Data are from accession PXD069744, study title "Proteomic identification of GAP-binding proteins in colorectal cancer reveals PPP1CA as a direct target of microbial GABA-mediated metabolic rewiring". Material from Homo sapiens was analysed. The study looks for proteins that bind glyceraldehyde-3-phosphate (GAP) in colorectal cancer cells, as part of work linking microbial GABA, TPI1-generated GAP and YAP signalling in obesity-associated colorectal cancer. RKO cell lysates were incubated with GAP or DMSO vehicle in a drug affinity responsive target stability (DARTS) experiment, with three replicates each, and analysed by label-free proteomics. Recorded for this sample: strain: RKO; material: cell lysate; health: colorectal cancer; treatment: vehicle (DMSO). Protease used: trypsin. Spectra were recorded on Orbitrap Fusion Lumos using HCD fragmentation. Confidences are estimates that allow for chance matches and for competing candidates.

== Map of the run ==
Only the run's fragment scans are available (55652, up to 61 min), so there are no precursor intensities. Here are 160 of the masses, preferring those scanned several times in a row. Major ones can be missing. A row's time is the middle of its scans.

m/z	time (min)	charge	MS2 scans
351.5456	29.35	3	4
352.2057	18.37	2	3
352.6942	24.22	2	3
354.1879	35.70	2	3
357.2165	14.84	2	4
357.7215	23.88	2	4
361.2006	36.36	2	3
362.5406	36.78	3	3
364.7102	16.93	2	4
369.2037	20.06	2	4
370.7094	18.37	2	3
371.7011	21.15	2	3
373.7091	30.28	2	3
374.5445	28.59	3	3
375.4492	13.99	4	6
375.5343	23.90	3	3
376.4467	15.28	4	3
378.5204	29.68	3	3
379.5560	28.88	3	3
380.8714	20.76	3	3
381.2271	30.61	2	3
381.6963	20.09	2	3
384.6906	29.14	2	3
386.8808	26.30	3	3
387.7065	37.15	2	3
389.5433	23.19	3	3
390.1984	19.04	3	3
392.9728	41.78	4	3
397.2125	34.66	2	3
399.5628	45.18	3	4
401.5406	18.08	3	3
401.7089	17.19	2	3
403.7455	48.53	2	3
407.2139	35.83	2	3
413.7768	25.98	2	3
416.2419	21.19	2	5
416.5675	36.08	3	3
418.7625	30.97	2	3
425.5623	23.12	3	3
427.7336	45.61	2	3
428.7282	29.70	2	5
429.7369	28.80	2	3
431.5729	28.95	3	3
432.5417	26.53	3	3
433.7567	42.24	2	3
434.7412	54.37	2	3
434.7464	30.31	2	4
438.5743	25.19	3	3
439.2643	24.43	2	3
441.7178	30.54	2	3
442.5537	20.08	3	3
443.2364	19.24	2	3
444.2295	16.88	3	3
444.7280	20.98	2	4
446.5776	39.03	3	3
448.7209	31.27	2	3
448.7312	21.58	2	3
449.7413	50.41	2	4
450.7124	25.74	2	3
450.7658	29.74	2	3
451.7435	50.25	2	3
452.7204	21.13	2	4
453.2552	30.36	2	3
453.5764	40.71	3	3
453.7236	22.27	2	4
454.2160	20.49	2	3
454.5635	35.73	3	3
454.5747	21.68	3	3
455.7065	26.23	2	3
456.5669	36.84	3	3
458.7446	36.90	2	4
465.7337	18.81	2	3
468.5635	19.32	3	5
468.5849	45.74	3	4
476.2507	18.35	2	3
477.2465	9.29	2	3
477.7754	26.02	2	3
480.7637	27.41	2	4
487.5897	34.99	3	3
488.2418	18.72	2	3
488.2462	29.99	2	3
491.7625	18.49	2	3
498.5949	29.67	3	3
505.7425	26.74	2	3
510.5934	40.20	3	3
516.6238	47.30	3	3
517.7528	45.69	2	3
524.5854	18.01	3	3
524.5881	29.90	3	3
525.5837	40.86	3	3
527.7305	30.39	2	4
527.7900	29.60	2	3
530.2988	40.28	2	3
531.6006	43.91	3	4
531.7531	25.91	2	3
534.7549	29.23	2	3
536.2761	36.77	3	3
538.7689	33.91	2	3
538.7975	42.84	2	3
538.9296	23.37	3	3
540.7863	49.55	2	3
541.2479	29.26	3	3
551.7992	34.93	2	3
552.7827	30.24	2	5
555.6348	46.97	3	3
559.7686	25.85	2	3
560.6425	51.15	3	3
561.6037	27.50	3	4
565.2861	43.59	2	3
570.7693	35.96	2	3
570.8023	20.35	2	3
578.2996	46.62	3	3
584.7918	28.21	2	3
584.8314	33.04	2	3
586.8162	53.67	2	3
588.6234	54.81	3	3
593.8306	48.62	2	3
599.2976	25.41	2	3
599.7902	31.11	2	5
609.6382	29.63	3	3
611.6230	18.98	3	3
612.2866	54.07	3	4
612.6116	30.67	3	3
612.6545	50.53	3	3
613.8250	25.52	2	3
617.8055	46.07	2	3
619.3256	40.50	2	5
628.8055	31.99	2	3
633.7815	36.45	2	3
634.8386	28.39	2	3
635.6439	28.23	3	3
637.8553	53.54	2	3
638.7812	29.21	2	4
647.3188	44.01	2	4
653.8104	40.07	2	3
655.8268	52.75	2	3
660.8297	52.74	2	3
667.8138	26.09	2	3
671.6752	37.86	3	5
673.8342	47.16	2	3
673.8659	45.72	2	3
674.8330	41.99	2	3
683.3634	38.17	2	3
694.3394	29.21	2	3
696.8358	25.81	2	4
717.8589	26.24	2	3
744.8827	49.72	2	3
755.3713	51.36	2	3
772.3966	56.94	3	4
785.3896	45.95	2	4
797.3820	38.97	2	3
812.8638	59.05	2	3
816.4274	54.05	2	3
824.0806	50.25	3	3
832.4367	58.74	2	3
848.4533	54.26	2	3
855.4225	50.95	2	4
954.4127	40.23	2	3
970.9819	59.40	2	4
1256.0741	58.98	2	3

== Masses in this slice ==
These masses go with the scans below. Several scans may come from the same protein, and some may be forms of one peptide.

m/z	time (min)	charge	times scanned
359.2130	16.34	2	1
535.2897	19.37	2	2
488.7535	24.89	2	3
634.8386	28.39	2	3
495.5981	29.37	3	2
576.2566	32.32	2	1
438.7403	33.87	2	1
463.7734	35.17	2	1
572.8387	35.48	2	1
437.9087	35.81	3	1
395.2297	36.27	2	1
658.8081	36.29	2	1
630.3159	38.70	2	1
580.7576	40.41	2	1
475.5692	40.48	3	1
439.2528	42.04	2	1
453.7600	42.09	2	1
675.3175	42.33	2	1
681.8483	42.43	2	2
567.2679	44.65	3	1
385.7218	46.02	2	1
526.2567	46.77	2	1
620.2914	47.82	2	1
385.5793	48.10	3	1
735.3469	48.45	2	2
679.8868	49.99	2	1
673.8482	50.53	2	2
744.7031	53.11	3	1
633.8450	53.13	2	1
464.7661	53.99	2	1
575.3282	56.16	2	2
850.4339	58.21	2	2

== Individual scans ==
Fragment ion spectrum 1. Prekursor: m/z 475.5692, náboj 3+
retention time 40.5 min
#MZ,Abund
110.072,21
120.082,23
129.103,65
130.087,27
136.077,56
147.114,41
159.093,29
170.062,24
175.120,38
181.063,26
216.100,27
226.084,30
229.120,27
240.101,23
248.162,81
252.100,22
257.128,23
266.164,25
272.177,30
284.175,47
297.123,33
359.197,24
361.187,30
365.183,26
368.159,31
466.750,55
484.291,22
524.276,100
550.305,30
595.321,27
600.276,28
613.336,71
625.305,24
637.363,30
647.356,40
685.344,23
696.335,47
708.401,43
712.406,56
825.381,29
Proposed sequence: WIGDKEATYGER
Estimated probability: 0.90
From: Ribonucleoside-diphosphate reductase subunit M2 (RRM2, P31350)
Peak identities:
136.077  immonium Y
696.335  y_6
175.120  y_1
361.187  y_3
272.177  a_2
825.381  y_7
159.093  immonium W
365.183  b_6^2+
625.305  y_5

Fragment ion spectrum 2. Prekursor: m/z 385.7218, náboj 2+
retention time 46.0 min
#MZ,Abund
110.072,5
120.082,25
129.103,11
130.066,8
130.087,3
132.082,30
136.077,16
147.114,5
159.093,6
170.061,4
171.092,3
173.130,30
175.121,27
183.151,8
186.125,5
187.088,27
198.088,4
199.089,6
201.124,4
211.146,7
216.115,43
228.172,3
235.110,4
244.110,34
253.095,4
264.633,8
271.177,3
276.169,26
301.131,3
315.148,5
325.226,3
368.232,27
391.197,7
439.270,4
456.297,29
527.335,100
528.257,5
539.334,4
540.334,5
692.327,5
Proposed sequence: GWAAPIR
Estimated probability: 0.80
From: Haloacid dehalogenase-like hydrolase domain-containing 5 (HDHD5, Q9BXW7), if the peptide is right
Peak identities:
527.335  y_5
216.115  a_2
244.110  b_2
456.297  y_4
368.232  y_3-NH3
175.121  y_1
183.151  internal PI-CO
211.146  internal PI
159.093  immonium W
315.148  b_3
439.270  y_4-NH3
271.177  y_2-NH3

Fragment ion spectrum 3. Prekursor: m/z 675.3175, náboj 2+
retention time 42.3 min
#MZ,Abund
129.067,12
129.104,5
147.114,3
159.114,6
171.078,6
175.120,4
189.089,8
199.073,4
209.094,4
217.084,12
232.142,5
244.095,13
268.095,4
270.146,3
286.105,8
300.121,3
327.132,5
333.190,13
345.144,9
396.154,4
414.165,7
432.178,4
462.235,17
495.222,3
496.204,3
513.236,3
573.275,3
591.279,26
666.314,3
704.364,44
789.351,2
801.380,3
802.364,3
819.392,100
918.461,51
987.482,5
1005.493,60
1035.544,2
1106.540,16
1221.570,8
Proposed sequence: GADTSVDLEETGR
Estimated probability: 0.99
From: ATP synthase F(1) complex subunit alpha, mitochondrial (ATP5F1A, P25705)
Peak identities:
819.392  y_7
1005.493  y_9
918.461  y_8
704.364  y_6
591.279  y_5
462.235  y_4
1106.540  y_10
244.095  b_3
333.190  y_3
217.084  internal DT
129.067  b_2
345.144  b_4
189.089  internal TS
1221.570  y_11
414.165  b_5-H2O
171.078  internal TS-H2O
987.482  y_9-H2O
232.142  y_2
327.132  b_4-H2O
199.073  internal DT-H2O
175.120  y_1
432.178  b_5
802.364  y_7-NH3
666.314  prec-H2O^2+
513.236  b_6-H2O
801.380  y_7-H2O

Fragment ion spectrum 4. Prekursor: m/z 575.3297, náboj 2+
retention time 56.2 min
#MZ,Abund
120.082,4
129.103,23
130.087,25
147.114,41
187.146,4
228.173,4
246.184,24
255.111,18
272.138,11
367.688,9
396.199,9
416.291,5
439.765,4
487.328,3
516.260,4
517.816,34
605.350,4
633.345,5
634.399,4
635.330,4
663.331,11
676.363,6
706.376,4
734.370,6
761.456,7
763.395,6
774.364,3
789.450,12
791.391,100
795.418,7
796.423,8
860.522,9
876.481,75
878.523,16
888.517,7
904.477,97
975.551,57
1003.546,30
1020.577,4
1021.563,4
Proposed sequence: DRPFFAGLVK
Estimated probability: 0.99
From: a variant or close relative of Nucleoside diphosphate kinase B (NME2, P22392)
Peak identities:
791.391  b_7
904.477  b_8
876.481  a_8
975.551  a_9
147.114  y_1
517.816  y_9^2+
1003.546  b_9
130.087  y_1-NH3
246.184  y_2
129.103  y_1-H2O
255.111  b_2-NH3
878.523  y_8
272.138  b_2
663.331  b_5
396.199  b_7^2+
367.688  b_6^2+
734.370  b_6
763.395  a_7
416.291  y_4
633.345  internal PFFAGL
706.376  a_6
634.399  y_6
228.173  y_2-H2O
439.765  y_8^2+
516.260  b_4
120.082  immonium F
487.328  y_5
774.364  b_7-NH3

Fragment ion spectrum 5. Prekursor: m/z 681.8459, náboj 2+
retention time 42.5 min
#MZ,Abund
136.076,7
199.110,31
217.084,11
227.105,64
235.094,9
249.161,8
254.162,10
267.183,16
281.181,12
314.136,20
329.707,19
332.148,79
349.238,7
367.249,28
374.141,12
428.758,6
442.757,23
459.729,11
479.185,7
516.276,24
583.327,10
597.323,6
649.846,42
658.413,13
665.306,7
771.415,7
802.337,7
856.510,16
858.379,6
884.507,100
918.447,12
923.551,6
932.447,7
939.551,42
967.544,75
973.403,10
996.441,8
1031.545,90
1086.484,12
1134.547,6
Proposed sequence: LPRPPPPEM(+15.99)PES
Estimated probability: 0.99
From: Solute carrier family 25 member 3 (SLC25A3, Q00325)
Peak identities:
884.507  b_8
1031.545  b_9
332.148  y_3
967.544  b_9-CH4SO
227.105  internal PE
649.846  prec-CH4SO^2+
199.110  internal PE-CO
367.249  b_3
516.276  b_9^2+
442.757  b_8^2+
314.136  y_3-H2O
329.707  b_6^2+
856.510  a_8
658.413  b_6
374.141  internal PEM(+15.99)
217.084  y_2-H2O
254.162  internal PR
235.094  y_2
996.441  y_9
479.185  y_4
802.337  y_7
665.306  internal PPPPEM(+15.99)
932.447  y_9-CH4SO
349.238  b_3-H2O

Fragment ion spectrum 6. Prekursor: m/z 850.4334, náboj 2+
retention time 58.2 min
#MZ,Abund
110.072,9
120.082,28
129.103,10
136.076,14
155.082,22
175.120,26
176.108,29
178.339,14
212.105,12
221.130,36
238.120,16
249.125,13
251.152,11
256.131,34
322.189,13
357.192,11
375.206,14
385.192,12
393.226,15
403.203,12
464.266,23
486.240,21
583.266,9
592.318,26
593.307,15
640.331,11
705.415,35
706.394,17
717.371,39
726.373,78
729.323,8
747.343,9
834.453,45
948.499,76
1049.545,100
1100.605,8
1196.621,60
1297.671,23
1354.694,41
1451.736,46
Proposed sequence: FTPGTFTNQIQ(+0.98)AAFR
Estimated probability: 0.80
Also possible: FTPGTFTNQ(+0.98)IQAAFR, probability 0.15
Same sequence; the site is what is uncertain.
From: Small ribosomal subunit protein uS2 (RPSA, P08865)
Peak identities, taking the likeliest candidate:
1049.545  y_9
726.373  y_13^2+
948.499  y_8
1196.621  y_10
1451.736  y_13
834.453  y_7
1354.694  y_12
717.371  y_13-H2O^2+
221.130  a_2
256.131  internal TPG
120.082  immonium F
175.120  y_1
1297.671  y_11
464.266  y_4
155.082  internal PG
486.240  b_5-H2O
706.394  y_6
238.120  internal TPG-H2O
593.307  y_5
393.226  y_3
375.206  a_4
249.125  b_2
322.189  y_2
403.203  b_4
385.192  b_4-H2O
640.331  y_11-H2O^2+

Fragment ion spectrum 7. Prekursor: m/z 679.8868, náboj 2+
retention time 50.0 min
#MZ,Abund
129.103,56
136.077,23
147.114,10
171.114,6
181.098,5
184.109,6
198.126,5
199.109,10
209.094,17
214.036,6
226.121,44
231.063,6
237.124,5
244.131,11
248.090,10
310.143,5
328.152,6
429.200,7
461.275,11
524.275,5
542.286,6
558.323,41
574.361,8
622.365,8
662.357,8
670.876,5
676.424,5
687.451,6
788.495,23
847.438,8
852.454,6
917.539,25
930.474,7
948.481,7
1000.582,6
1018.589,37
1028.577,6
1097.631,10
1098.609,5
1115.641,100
Proposed sequence: DKPTETLLNTVK
Estimated probability: 0.99
From: Spermatid perinuclear RNA-binding protein (STRBP, Q96SI9)
Peak identities:
1115.641  y_10
129.103  y_1-H2O
226.121  b_2-H2O
558.323  y_10^2+
1018.589  y_9
917.539  y_8
788.495  y_7
244.131  b_2
461.275  y_4
147.114  y_1
1097.631  y_10-H2O
199.109  internal PT
574.361  y_5
429.200  internal PTET
171.114  internal PT-CO
328.152  b_6-NH3^2+
542.286  internal PTETL
687.451  y_6
1000.582  y_9-H2O
181.098  internal PT-H2O
1098.609  y_10-NH3
670.876  prec-H2O^2+

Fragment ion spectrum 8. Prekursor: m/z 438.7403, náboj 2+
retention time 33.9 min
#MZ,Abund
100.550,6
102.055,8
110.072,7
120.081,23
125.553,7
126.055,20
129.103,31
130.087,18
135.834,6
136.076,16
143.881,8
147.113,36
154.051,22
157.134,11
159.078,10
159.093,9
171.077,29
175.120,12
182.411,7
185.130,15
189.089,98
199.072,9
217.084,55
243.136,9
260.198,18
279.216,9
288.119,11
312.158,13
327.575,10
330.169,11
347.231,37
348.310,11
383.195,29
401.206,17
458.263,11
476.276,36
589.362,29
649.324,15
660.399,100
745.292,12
Proposed sequence: SEALESIK
Estimated probability: 0.99
From: Early endosome antigen 1 (EEA1, Q15075)
Peak identities:
660.399  y_6
189.089  a_2
217.084  b_2
347.231  y_3
476.276  y_4
147.113  y_1
129.103  y_1-H2O
589.362  y_5
383.195  b_4-H2O
260.198  y_2
130.087  y_1-NH3
401.206  b_4
185.130  internal AL
312.158  internal LES-H2O
458.263  y_4-H2O
157.134  internal AL-CO
288.119  b_3
330.169  internal LES
243.136  internal LE
199.072  b_2-H2O
102.055  immonium E

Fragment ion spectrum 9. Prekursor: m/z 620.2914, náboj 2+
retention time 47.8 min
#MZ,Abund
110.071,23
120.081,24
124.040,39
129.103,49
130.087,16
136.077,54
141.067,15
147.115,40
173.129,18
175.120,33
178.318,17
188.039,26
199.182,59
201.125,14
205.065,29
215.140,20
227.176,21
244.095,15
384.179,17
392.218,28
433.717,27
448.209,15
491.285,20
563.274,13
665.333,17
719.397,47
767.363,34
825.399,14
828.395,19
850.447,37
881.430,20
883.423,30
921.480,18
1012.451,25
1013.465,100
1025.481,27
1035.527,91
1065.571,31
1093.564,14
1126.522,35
Proposed sequence: GM(+15.99)GGAMDLVSSAK
Estimated probability: 0.99
From: Succinyl-CoA:3-ketoacid coenzyme A transferase 1, mitochondrial (OXCT1, P55809)
Peak identities:
1035.527  y_11
129.103  y_1-H2O
719.397  y_7
147.115  y_1
850.447  y_8
205.065  b_2
392.218  y_4
491.285  y_5
921.480  y_9
130.087  y_1-NH3
141.067  b_2-CH4SO
201.125  y_2-NH3

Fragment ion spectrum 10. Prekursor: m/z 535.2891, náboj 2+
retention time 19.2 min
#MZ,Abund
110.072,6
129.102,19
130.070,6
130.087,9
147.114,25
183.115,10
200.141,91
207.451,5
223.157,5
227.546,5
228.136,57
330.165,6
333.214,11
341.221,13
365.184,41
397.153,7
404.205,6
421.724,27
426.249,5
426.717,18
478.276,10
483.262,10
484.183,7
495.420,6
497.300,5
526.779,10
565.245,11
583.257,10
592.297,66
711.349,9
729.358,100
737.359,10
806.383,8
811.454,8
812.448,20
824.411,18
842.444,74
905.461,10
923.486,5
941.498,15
Proposed sequence: NIIHGSDSVK
Estimated probability: 0.98
From: Nucleoside diphosphate kinase B (NME2, P22392) (or a close relative)
Peak identities:
729.358  y_7
200.141  a_2
842.444  y_8
592.297  y_6
228.136  b_2
365.184  y_7^2+
421.724  y_8^2+
147.114  y_1
129.102  y_1-H2O
341.221  b_3
333.214  y_3
478.276  b_4
526.779  prec-NH3^2+
737.359  b_7
905.461  b_9-H2O
130.087  y_1-NH3
711.349  y_7-H2O
806.383  b_8-H2O
397.153  internal HGSD
110.072  immonium H

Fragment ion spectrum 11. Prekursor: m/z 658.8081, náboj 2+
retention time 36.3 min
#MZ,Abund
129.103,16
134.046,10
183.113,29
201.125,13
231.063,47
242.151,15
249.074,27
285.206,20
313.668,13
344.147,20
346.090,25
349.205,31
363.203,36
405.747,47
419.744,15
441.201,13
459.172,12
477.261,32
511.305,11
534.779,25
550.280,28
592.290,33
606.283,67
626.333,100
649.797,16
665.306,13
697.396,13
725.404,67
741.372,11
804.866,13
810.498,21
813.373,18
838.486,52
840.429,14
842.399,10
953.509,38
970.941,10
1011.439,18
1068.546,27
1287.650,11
Proposed sequence: RKPEDVLDDDD
Estimated probability: 0.99
From: Basigin (BSG, P35613)
Peak identities:
626.333  b_5
725.404  b_6
838.486  b_7
231.063  y_2-H2O
953.509  b_8
363.203  b_6^2+
592.290  b_10^2+
477.261  b_8^2+
249.074  y_2
1068.546  b_9
346.090  y_3-H2O
534.779  b_9^2+
344.147  internal EDV
285.206  b_2
649.797  prec-H2O^2+
419.744  b_7^2+
313.668  b_5^2+
441.201  internal PEDV
511.305  b_4
134.046  y_1

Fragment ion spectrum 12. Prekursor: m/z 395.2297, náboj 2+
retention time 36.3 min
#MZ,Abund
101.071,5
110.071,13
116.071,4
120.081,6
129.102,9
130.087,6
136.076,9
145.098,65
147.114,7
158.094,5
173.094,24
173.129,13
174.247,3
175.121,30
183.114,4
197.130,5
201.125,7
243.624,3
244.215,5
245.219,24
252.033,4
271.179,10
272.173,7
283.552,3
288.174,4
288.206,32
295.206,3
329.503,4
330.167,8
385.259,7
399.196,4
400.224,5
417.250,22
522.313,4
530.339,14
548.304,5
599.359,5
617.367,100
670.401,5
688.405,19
Proposed sequence: TASIELR
Estimated probability: 0.98
From: Nuclear pore complex protein Nup205 (NUP205, Q92621) (or a close relative)
Peak identities:
617.367  y_5
145.098  a_2
288.206  y_2
175.121  y_1
173.094  b_2
417.250  y_3
688.405  y_6
530.339  y_4
173.129  internal SI-CO
271.179  y_2-NH3
330.167  internal SIE
201.125  internal SI
158.094  y_1-NH3
670.401  y_6-H2O
400.224  y_3-NH3
599.359  y_5-H2O
183.114  internal SI-H2O

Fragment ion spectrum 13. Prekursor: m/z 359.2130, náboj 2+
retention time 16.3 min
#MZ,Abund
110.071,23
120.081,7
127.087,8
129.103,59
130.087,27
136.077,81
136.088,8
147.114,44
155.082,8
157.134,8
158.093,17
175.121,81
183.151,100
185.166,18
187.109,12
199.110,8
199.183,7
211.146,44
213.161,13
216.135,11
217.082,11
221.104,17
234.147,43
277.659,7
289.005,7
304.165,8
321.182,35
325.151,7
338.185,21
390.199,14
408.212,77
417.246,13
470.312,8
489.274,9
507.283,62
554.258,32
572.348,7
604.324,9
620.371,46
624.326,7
Proposed sequence: LPVSSSK
Estimated probability: 0.99
From: BRD4-interacting chromatin-remodeling complex-associated protein-like (BICRAL, Q6AI39)
Peak identities:
183.151  a_2
408.212  y_4
507.283  y_5
129.103  y_1-H2O
211.146  b_2
147.114  y_1
234.147  y_2
321.182  y_3
130.087  y_1-NH3
390.199  y_4-H2O
187.109  internal VS
216.135  y_2-H2O
604.324  y_6
489.274  y_5-H2O

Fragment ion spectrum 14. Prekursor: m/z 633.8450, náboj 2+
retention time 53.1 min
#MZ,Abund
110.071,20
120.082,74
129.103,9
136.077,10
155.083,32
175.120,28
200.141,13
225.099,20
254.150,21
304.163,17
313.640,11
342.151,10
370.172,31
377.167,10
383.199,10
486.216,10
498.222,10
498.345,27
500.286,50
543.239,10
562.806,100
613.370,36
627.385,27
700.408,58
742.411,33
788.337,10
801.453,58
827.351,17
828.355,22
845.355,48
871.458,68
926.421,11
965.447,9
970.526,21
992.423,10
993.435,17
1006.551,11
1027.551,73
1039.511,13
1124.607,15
Proposed sequence: AAPGVEDEPLLR
Estimated probability: 0.99
From: Ribonucleoside-diphosphate reductase subunit M2 (RRM2, P31350)
Peak identities:
562.806  y_10^2+
1027.551  y_9
871.458  y_7
742.411  y_6
175.120  y_1
627.385  y_5
498.345  y_4
254.150  internal PGV
970.526  y_8
1124.607  y_10
498.222  internal PGVED
383.199  internal PGVE

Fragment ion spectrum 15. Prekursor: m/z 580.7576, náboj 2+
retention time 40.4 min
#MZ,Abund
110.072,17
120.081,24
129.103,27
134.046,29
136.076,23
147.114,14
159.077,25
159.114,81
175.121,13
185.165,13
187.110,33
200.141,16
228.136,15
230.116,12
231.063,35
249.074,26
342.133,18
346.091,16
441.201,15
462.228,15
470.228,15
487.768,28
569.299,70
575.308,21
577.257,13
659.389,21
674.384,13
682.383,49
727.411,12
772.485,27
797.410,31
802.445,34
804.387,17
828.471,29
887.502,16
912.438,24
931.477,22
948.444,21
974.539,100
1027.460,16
Against scan 11, the neutral mass is about 156.10 Da lighter. Recurring here: scan 11's y_1 and y_2. Moved by the same mass: that scan's b_5 to 470.228 (b_4 here), b_6 to 569.299 (b_5 here), b_7 to 682.383 (b_6 here), b_8 to 797.410 (b_7 here), b_9 to 912.438 (b_8 here).
Proposed sequence: KPEDVLDDDD
Estimated probability: 0.99
From: Basigin (BSG, P35613)
Peak identities:
569.299  b_5
682.383  b_6
231.063  y_2-H2O
797.410  b_7
134.046  y_1
249.074  y_2
912.438  b_8
342.133  internal PED
346.091  y_3-H2O
1027.460  b_9
470.228  b_4
441.201  internal PEDV

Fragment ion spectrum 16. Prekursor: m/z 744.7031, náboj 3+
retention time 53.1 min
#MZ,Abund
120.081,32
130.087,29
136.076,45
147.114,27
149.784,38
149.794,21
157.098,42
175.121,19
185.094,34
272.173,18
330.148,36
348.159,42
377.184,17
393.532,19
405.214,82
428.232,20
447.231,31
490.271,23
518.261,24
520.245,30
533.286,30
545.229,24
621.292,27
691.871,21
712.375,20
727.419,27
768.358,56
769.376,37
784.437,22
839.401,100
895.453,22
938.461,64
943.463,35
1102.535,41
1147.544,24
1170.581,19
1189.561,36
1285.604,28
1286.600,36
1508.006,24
Proposed sequence: unidentified

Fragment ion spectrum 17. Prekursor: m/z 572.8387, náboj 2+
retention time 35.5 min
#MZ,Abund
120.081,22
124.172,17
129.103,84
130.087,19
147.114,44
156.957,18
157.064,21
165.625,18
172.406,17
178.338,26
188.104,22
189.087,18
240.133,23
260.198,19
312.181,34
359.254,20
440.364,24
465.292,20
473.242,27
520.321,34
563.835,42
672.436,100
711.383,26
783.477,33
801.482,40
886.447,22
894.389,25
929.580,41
Proposed sequence: NTKEPTLTLK
Estimated probability: 0.95
From: Spermatid perinuclear RNA-binding protein (STRBP, Q96SI9)
Peak identities:
672.436  y_6
129.103  y_1-H2O
147.114  y_1
563.835  prec-H2O^2+
929.580  y_8
801.482  y_7
783.477  y_7-H2O
473.242  b_4
188.104  a_2
465.292  y_8^2+
130.087  y_1-NH3
260.198  y_2

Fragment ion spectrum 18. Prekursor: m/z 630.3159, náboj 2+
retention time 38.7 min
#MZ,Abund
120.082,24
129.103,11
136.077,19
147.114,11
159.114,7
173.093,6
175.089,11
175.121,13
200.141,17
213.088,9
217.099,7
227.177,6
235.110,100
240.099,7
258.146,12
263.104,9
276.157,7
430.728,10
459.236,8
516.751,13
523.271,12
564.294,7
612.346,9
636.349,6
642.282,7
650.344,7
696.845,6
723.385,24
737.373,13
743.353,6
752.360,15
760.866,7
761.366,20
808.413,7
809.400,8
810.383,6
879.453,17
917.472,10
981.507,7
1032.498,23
Proposed sequence: NLN(+0.98)GHSIGQYR
Estimated probability: 0.99
From: Methionine aminopeptidase 2 (METAP2, P50579)
Peak identities:
723.385  y_6
1032.498  y_9
136.077  immonium Y
200.141  a_2
175.121  y_1
737.373  b_7
516.751  y_9^2+
258.146  internal SIG
523.271  y_4
430.728  y_7^2+
917.472  y_8
459.236  y_8^2+
564.294  y_10-H2O^2+
636.349  y_5

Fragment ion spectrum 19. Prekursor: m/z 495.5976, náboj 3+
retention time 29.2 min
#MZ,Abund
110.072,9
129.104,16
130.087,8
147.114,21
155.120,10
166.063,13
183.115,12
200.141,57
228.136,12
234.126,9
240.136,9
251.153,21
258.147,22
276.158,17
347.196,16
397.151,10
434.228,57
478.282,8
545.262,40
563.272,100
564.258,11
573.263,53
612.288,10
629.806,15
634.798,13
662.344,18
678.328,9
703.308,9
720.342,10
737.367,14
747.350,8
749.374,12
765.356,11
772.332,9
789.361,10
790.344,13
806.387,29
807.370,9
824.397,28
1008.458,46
Compared with scan 10, this peptide measures about 415.21 Da heavier. Shared peaks include scan 10's b_2, b_4, b_7 and y_1.
Proposed sequence: NIIHGSDSVKSAEK
Estimated probability: 0.99
From: Nucleoside diphosphate kinase B (NME2, P22392) (or a close relative)
Peak identities:
200.141  a_2
434.228  y_4
806.387  b_8-H2O
824.397  b_8
258.147  y_2-H2O
147.114  y_1
276.158  y_2
347.196  y_3
129.104  y_1-H2O
737.367  b_7
228.136  b_2
720.342  b_7-NH3
397.151  internal HGSD
807.370  b_8-NH3
110.072  immonium H
130.087  y_1-NH3
478.282  b_4

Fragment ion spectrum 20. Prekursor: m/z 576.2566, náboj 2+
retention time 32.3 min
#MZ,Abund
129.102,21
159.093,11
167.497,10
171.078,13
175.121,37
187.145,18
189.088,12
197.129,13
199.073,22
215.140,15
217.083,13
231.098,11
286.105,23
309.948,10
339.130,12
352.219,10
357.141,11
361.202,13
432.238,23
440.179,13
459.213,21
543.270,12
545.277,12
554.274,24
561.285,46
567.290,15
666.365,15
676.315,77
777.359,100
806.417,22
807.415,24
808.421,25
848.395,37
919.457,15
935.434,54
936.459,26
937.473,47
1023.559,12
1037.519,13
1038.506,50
Proposed sequence: ESSATDEAWR
Estimated probability: 0.99
From: Nuclear pore complex protein Nup160 (NUP160, Q12769)
Peak identities:
777.359  y_6
676.315  y_5
935.434  y_8
561.285  y_4
175.121  y_1
848.395  y_7
432.238  y_3
286.105  b_3-H2O
199.073  b_2-H2O
459.213  y_8-H2O^2+
361.202  y_2
217.083  b_2
189.088  a_2
543.270  y_4-H2O
159.093  immonium W
357.141  b_4-H2O

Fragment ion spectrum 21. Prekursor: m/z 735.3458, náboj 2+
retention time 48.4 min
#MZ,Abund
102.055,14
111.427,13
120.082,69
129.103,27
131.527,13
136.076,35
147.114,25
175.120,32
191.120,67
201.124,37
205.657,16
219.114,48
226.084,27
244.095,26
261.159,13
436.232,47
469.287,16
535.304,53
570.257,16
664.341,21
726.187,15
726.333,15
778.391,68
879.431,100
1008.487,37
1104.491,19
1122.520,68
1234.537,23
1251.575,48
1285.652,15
Proposed sequence: FAENETNEVNFR
Estimated probability: 0.99
From: Elongin-C (ELOC, Q15369)
Peak identities:
879.431  y_7
120.082  immonium F
778.391  y_6
1122.520  y_9
191.120  a_2
535.304  y_4
1251.575  y_10
219.114  b_2
436.232  y_3
1008.487  y_8
175.120  y_1
226.084  internal EN-H2O
244.095  internal EN
1234.537  y_10-NH3
664.341  y_5
1104.491  y_9-H2O
726.333  prec-H2O^2+
102.055  immonium E

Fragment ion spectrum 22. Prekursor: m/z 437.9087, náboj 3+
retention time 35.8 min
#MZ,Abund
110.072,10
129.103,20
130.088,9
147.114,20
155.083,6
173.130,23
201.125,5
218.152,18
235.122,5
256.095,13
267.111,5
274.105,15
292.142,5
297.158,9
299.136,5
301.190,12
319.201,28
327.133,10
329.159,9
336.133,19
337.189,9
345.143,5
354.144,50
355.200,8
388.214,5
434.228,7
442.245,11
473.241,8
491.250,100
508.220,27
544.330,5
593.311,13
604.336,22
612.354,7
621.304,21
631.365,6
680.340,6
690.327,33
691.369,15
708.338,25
Proposed sequence: RGDIIGVQGN(+0.98)PGK
Estimated probability: 0.65
Also possible: RGDIIGVQ(+0.98)GNPGK, probability 0.20
Same sequence; the site is what is uncertain.
From: Lysine--tRNA ligase (KARS1, Q15046), if the peptide is right
Peak identities, taking the likeliest candidate:
147.114  y_1
129.103  y_1-H2O
301.190  y_3
442.245  b_4
329.159  b_3
130.088  y_1-NH3
473.241  y_5
612.354  b_6

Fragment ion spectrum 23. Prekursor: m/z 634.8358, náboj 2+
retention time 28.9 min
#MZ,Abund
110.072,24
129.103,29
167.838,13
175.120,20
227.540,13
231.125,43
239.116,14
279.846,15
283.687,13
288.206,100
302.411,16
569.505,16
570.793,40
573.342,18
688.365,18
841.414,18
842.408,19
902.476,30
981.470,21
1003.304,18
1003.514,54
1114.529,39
Proposed sequence: KHTVDDGLDIR
Estimated probability: 0.99
From: Cullin-associated NEDD8-dissociated protein 1 (CAND1, Q86VP6)
Peak identities:
288.206  y_2
1003.514  y_9
570.793  y_10^2+
902.476  y_8
110.072  immonium H
981.470  b_9
175.120  y_1
573.342  y_5
688.365  y_6
239.116  internal HT

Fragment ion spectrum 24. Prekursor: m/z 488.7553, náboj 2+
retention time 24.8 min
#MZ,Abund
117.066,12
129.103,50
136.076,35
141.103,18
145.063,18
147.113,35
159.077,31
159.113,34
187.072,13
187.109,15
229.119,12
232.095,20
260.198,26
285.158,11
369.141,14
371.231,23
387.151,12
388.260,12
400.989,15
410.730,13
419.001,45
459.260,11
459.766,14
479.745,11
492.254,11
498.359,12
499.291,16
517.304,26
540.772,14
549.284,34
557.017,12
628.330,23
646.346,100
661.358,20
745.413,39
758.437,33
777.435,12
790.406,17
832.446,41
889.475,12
Proposed sequence: SGSVEEQLK
Estimated probability: 0.99
From: NAD(P)H oxidoreductase RTN4IP1, mitochondrial (RTN4IP1, Q8WWV3)
Peak identities:
646.346  y_5
129.103  y_1-H2O
832.446  y_7
745.413  y_6
147.113  y_1
159.113  internal SV-CO
260.198  y_2
517.304  y_4
628.330  y_5-H2O
371.231  y_3-NH3
232.095  b_3
145.063  b_2
499.291  y_4-H2O
187.109  internal SV
388.260  y_3
889.475  y_8
229.119  internal VE
117.066  a_2
479.745  prec-H2O^2+

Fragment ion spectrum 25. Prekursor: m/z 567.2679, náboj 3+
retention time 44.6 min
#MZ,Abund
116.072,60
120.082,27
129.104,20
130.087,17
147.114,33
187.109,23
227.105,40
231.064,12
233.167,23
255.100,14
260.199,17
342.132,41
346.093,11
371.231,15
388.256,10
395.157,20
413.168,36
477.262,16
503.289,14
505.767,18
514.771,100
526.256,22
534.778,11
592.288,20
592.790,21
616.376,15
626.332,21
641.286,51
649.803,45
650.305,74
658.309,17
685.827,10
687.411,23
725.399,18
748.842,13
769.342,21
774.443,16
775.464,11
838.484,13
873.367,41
Compared with scan 11, this peptide measures about 383.18 Da heavier. The peaks in common include scan 11's b_5, b_6, b_7, b_8^2+, b_9^2+ and b_10^2+.
Proposed sequence: RKPEDVLDDDDAGSAP
Estimated probability: 0.99
From: Basigin (BSG, P35613)
Peak identities:
116.072  y_1
641.286  b_11-NH3^2+
649.803  b_11^2+
342.132  internal PED
187.109  y_2
526.256  b_9-NH3^2+
592.790  b_10^2+ isotope
626.332  b_5
592.288  b_10^2+
725.399  b_6
477.262  b_8^2+
748.842  b_14-NH3^2+
838.484  b_7
534.778  b_9^2+
346.093  internal DDD

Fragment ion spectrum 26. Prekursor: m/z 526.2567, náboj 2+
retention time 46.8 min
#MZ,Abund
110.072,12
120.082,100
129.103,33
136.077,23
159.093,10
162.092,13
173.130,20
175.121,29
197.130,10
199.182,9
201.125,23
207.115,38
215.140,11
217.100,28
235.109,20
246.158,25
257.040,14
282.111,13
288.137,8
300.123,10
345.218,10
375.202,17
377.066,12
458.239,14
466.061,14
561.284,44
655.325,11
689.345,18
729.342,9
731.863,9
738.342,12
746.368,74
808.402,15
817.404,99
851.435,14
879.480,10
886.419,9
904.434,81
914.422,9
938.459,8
Proposed sequence: FSAGQWEAR
Estimated probability: 0.99
From: Ribosomal biogenesis protein LAS1L (LAS1L, Q9Y4W2)
Peak identities:
120.082  immonium F
817.404  y_7
904.434  y_8
746.368  y_6
561.284  y_4
207.115  a_2
175.121  y_1
217.100  b_2-H2O
246.158  y_2
235.109  b_2
689.345  y_5
375.202  y_3
159.093  immonium W
886.419  y_8-H2O
729.342  y_6-NH3
288.137  b_3-H2O

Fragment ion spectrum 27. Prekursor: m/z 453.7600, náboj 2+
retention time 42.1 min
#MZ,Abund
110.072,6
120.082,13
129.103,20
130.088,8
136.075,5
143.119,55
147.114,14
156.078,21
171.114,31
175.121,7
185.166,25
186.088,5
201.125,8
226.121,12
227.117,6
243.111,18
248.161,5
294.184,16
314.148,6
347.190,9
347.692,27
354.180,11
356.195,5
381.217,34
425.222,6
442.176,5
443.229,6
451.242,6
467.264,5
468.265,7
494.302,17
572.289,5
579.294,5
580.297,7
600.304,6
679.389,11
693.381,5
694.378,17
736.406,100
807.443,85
Proposed sequence: VAGGQLSFK
Estimated probability: 0.99
From: Ran GTPase-activating protein 1 (RANGAP1, P46060)
Peak identities:
736.406  y_7
807.443  y_8
143.119  a_2
381.217  y_3
171.114  b_2
129.103  y_1-H2O
243.111  internal GGQ
494.302  y_4
294.184  y_2
147.114  y_1
120.082  immonium F
679.389  y_6
201.125  internal LS
130.088  y_1-NH3
314.148  internal AGGQ
186.088  internal GQ
356.195  internal GGQL

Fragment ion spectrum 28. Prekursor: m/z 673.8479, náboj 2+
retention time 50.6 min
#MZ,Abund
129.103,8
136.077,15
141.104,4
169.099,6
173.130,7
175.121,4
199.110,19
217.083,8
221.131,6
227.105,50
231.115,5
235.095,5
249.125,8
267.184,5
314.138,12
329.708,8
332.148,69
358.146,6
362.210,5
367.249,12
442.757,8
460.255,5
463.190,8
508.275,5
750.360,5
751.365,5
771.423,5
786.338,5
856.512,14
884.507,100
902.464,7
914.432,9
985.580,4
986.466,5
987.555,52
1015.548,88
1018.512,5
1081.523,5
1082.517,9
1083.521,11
Compared with scan 5, the neutral mass is about 16.00 Da lighter. Shared peaks include that scan's b_3, b_6^2+, b_8, b_8^2+, y_2 and y_3. Moved by the same mass, divided by the ion's charge: scan 5's b_9 to 1015.548, b_9^2+ to 508.275, y_4 to 463.190, y_7 to 786.338.
Proposed sequence: LPRPPPPEMPES
Estimated probability: 0.99
From: Solute carrier family 25 member 3 (SLC25A3, Q00325)
Peak identities:
884.507  b_8
1015.548  b_9
332.148  y_3
987.555  a_9
227.105  internal PE
199.110  internal PE-CO
856.512  a_8
367.249  b_3
314.138  y_3-H2O
217.083  y_2-H2O
463.190  y_4
442.757  b_8^2+
329.708  b_6^2+
358.146  internal PEM
786.338  y_7
235.095  y_2
508.275  b_9^2+

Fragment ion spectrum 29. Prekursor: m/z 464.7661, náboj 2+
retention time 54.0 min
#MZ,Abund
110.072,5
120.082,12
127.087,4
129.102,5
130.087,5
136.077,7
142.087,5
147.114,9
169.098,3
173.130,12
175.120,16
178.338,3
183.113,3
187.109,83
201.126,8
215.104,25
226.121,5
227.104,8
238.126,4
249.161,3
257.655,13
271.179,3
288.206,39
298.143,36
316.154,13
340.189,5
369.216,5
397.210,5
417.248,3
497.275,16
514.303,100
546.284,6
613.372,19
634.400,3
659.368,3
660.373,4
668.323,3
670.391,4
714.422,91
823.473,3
Proposed sequence: DVTVPELR
Estimated probability: 0.90
From: NADPH:adrenodoxin oxidoreductase, mitochondrial (FDXR, P22570)
Peak identities:
514.303  y_4
714.422  y_6
187.109  a_2
288.206  y_2
298.143  b_3-H2O
215.104  b_2
613.372  y_5
497.275  y_4-NH3
175.120  y_1
257.655  y_4^2+
316.154  b_3
173.130  internal VT-CO
227.104  internal PE
201.126  internal VT
397.210  b_4-H2O
340.189  internal PEL
417.248  y_3
183.113  internal VT-H2O
271.179  y_2-NH3

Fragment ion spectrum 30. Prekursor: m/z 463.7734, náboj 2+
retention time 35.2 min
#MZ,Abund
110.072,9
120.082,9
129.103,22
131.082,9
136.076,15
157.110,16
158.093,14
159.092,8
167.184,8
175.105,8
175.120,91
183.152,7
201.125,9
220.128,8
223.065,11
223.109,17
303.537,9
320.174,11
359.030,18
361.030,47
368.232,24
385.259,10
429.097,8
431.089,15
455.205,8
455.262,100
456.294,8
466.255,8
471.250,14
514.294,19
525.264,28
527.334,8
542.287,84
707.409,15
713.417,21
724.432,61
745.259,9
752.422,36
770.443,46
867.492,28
Proposed sequence: RGWAAPIR
Estimated probability: 0.99
From: Haloacid dehalogenase-like hydrolase domain-containing 5 (HDHD5, Q9BXW7)
Peak identities:
455.262  prec-NH3^2+
175.120  y_1
542.287  b_5
724.432  a_7
770.443  y_7
752.422  b_7
525.264  b_5-NH3
368.232  y_3-NH3
713.417  y_6
514.294  a_5
157.110  y_1-H2O
158.093  y_1-NH3
471.250  b_4
320.174  b_6^2+
385.259  y_3
456.294  y_4
527.334  y_5
159.092  immonium W

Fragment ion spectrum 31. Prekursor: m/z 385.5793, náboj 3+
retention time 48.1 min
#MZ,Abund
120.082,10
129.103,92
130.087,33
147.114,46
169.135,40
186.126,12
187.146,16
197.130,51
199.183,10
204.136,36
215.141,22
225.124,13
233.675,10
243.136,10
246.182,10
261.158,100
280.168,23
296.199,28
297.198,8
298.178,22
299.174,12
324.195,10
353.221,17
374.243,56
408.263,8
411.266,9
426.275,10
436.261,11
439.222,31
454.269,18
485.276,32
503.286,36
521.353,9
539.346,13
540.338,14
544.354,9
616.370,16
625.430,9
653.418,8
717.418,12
Proposed sequence: IKPVTLELGGK
Estimated probability: 0.99
From: 4-trimethylaminobutyraldehyde dehydrogenase (ALDH9A1, P49189)
Peak identities:
261.158  y_3
129.103  y_1-H2O
374.243  y_4
197.130  internal PV
147.114  y_1
169.135  internal PV-CO
204.136  y_2
503.286  y_5
130.087  y_1-NH3
485.276  y_5-H2O
280.168  internal PVT-H2O
298.178  internal PVT
215.141  internal TL
187.146  internal TL-CO
616.370  y_6
225.124  internal LE-H2O
186.126  y_2-H2O
717.418  y_7
426.275  internal KPVT
243.136  internal LE
411.266  internal PVTL
521.353  b_5-H2O

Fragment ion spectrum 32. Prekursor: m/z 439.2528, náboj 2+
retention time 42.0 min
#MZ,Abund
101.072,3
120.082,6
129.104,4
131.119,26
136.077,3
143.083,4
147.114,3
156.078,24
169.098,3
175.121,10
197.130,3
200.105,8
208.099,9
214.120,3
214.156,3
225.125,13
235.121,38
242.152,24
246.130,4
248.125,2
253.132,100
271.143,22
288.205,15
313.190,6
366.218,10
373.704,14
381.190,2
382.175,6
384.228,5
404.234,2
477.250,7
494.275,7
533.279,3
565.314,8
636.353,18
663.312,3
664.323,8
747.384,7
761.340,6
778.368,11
Proposed sequence: unknown

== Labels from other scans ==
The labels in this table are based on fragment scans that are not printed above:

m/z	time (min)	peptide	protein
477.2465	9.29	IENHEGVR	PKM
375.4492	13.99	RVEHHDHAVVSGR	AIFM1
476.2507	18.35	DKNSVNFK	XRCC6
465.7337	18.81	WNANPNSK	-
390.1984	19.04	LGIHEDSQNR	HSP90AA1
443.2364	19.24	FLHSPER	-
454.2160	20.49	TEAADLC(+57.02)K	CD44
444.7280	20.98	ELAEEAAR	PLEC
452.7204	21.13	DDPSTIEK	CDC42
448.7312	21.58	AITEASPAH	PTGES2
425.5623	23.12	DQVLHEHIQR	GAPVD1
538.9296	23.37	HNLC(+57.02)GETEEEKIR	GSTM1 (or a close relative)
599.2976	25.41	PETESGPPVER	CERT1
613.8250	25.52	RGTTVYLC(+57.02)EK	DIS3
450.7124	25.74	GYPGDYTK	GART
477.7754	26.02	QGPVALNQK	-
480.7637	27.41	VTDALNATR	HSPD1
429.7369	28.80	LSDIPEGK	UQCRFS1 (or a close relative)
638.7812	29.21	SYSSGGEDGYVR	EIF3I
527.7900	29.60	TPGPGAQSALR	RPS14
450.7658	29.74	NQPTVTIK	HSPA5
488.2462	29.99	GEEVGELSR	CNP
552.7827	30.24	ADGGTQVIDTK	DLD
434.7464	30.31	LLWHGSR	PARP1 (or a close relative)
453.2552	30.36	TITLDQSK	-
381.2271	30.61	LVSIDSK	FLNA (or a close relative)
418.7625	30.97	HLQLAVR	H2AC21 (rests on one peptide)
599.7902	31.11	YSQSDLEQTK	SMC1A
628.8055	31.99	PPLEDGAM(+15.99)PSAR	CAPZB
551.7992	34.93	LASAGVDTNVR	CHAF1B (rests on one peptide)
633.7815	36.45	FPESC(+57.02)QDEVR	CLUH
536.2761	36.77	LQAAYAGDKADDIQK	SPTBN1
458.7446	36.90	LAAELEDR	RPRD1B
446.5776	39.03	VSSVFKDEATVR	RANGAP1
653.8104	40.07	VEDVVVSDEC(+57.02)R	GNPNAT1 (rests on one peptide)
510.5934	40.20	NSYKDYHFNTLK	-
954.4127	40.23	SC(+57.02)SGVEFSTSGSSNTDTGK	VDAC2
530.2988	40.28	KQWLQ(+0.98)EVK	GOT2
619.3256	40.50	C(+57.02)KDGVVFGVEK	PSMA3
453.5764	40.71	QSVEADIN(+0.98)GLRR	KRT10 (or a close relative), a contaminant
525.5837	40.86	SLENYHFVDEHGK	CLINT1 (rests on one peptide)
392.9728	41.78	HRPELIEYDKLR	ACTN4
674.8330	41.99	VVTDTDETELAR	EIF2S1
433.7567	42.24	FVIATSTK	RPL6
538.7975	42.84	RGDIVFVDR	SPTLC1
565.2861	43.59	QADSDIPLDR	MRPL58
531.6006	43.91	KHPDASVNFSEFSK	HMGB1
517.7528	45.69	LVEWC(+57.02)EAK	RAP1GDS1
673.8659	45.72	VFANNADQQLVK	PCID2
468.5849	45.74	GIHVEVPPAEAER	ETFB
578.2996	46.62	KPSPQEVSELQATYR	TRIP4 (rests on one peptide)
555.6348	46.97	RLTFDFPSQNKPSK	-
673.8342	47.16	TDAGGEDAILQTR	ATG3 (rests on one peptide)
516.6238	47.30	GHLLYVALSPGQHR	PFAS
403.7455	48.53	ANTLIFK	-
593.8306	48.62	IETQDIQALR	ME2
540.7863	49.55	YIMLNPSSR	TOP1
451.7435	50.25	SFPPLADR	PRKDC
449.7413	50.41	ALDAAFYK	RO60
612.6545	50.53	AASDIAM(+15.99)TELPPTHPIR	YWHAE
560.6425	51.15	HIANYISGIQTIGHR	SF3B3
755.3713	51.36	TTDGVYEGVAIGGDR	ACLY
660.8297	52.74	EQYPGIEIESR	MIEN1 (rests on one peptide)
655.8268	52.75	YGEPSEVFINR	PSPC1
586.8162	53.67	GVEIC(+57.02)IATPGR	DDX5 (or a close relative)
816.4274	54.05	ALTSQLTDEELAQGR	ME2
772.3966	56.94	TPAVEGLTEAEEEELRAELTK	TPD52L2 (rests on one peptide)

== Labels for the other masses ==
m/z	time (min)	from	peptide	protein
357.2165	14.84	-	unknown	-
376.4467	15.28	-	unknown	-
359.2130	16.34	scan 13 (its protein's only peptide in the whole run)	LPVSSSK	BICRAL (rests on one peptide)
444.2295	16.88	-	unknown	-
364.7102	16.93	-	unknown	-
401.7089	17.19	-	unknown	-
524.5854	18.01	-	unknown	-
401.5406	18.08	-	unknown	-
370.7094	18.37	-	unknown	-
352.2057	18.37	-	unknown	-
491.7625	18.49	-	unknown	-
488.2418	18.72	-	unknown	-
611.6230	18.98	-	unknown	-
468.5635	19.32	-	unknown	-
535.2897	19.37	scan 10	NIIHGSDSVK	NME2 (or a close relative)
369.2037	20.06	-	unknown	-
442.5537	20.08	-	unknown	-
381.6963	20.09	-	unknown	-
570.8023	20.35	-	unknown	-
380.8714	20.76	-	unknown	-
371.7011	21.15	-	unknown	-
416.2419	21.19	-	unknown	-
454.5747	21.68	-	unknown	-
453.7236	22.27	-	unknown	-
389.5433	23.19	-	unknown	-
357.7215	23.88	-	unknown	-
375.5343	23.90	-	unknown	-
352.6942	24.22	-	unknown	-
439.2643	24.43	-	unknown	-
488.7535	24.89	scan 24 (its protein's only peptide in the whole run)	SGSVEEQLK	RTN4IP1 (rests on one peptide)
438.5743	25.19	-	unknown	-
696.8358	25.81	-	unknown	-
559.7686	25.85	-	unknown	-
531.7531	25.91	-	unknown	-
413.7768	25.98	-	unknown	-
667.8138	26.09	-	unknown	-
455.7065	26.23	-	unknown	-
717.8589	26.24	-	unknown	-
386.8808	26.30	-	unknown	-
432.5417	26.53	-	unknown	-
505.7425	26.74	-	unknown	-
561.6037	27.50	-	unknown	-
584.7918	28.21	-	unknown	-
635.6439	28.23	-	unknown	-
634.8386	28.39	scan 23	KHTVDDGLDIR	CAND1
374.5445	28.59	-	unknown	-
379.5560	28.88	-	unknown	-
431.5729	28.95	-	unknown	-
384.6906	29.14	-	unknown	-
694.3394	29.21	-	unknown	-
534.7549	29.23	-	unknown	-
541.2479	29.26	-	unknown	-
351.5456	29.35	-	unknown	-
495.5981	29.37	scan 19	NIIHGSDSVKSAEK	NME2 (or a close relative)
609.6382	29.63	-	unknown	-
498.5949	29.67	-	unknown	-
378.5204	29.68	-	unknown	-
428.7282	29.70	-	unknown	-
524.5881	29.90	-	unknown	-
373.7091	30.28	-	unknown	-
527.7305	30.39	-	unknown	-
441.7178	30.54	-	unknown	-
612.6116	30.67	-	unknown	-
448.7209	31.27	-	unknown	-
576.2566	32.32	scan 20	ESSATDEAWR	NUP160
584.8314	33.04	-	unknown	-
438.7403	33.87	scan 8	SEALESIK	EEA1
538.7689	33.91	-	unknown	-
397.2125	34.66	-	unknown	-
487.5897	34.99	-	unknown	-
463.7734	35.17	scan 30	RGWAAPIR	HDHD5
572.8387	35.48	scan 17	NTKEPTLTLK	STRBP
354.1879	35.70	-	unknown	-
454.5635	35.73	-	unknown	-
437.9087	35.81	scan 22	RGDIIGVQGN(+0.98)PGK (uncertain)	KARS1, if the peptide is right
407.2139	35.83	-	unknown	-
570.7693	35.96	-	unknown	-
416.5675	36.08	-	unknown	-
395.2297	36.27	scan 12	TASIELR	NUP205 (or a close relative)
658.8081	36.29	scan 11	RKPEDVLDDDD	BSG
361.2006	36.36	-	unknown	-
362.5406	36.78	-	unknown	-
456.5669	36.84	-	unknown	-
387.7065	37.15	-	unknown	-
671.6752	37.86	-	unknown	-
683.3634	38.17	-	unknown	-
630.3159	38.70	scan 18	NLN(+0.98)GHSIGQYR	METAP2
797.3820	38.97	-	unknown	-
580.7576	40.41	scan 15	KPEDVLDDDD	BSG
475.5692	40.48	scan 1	WIGDKEATYGER	RRM2
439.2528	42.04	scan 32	unknown	-
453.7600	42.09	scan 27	VAGGQLSFK	RANGAP1
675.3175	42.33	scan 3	GADTSVDLEETGR	ATP5F1A
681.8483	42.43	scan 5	LPRPPPPEM(+15.99)PES	SLC25A3
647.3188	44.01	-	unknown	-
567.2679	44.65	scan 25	RKPEDVLDDDDAGSAP	BSG
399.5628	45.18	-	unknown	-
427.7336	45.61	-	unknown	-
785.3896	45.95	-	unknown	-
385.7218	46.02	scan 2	GWAAPIR (uncertain)	HDHD5, if the peptide is right
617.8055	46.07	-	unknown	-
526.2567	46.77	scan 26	FSAGQWEAR	LAS1L
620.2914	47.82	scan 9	GM(+15.99)GGAMDLVSSAK	OXCT1
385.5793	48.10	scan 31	IKPVTLELGGK	ALDH9A1
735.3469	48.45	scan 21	FAENETNEVNFR	ELOC
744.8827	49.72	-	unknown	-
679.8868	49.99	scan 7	DKPTETLLNTVK	STRBP
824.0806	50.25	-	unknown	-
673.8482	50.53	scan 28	LPRPPPPEMPES	SLC25A3
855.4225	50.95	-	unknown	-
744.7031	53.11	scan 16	unknown	-
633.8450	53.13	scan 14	AAPGVEDEPLLR	RRM2
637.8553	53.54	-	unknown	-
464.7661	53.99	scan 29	DVTVPELR	FDXR
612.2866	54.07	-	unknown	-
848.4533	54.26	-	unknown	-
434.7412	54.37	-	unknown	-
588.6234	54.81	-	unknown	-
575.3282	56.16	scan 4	DRPFFAGLVK	a variant or close relative of NME2
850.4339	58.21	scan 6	FTPGTFTNQIQ(+0.98)AAFR (site uncertain)	RPSA
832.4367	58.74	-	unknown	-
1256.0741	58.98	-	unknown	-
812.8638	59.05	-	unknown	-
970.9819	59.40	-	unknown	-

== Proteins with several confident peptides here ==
- Scans 1 and 14: 2 peptides of Ribonucleoside-diphosphate reductase subunit M2 (RRM2, P31350). These scans cover residues 63-74 and 213-224 of its 389 residues.
- Scans 4, 10 and 19: 3 peptides of Nucleoside diphosphate kinase B (NME2, P22392) or of its close relatives.
- Scans 7 and 17: 2 peptides of Spermatid perinuclear RNA-binding protein (STRBP, Q96SI9). These scans cover residues 111-122 and 152-161 of its 672 residues.
- Scans 11, 15 and 25: 3 peptides of Basigin (BSG, P35613). These scans cover residues 349-364 of its 385 residues.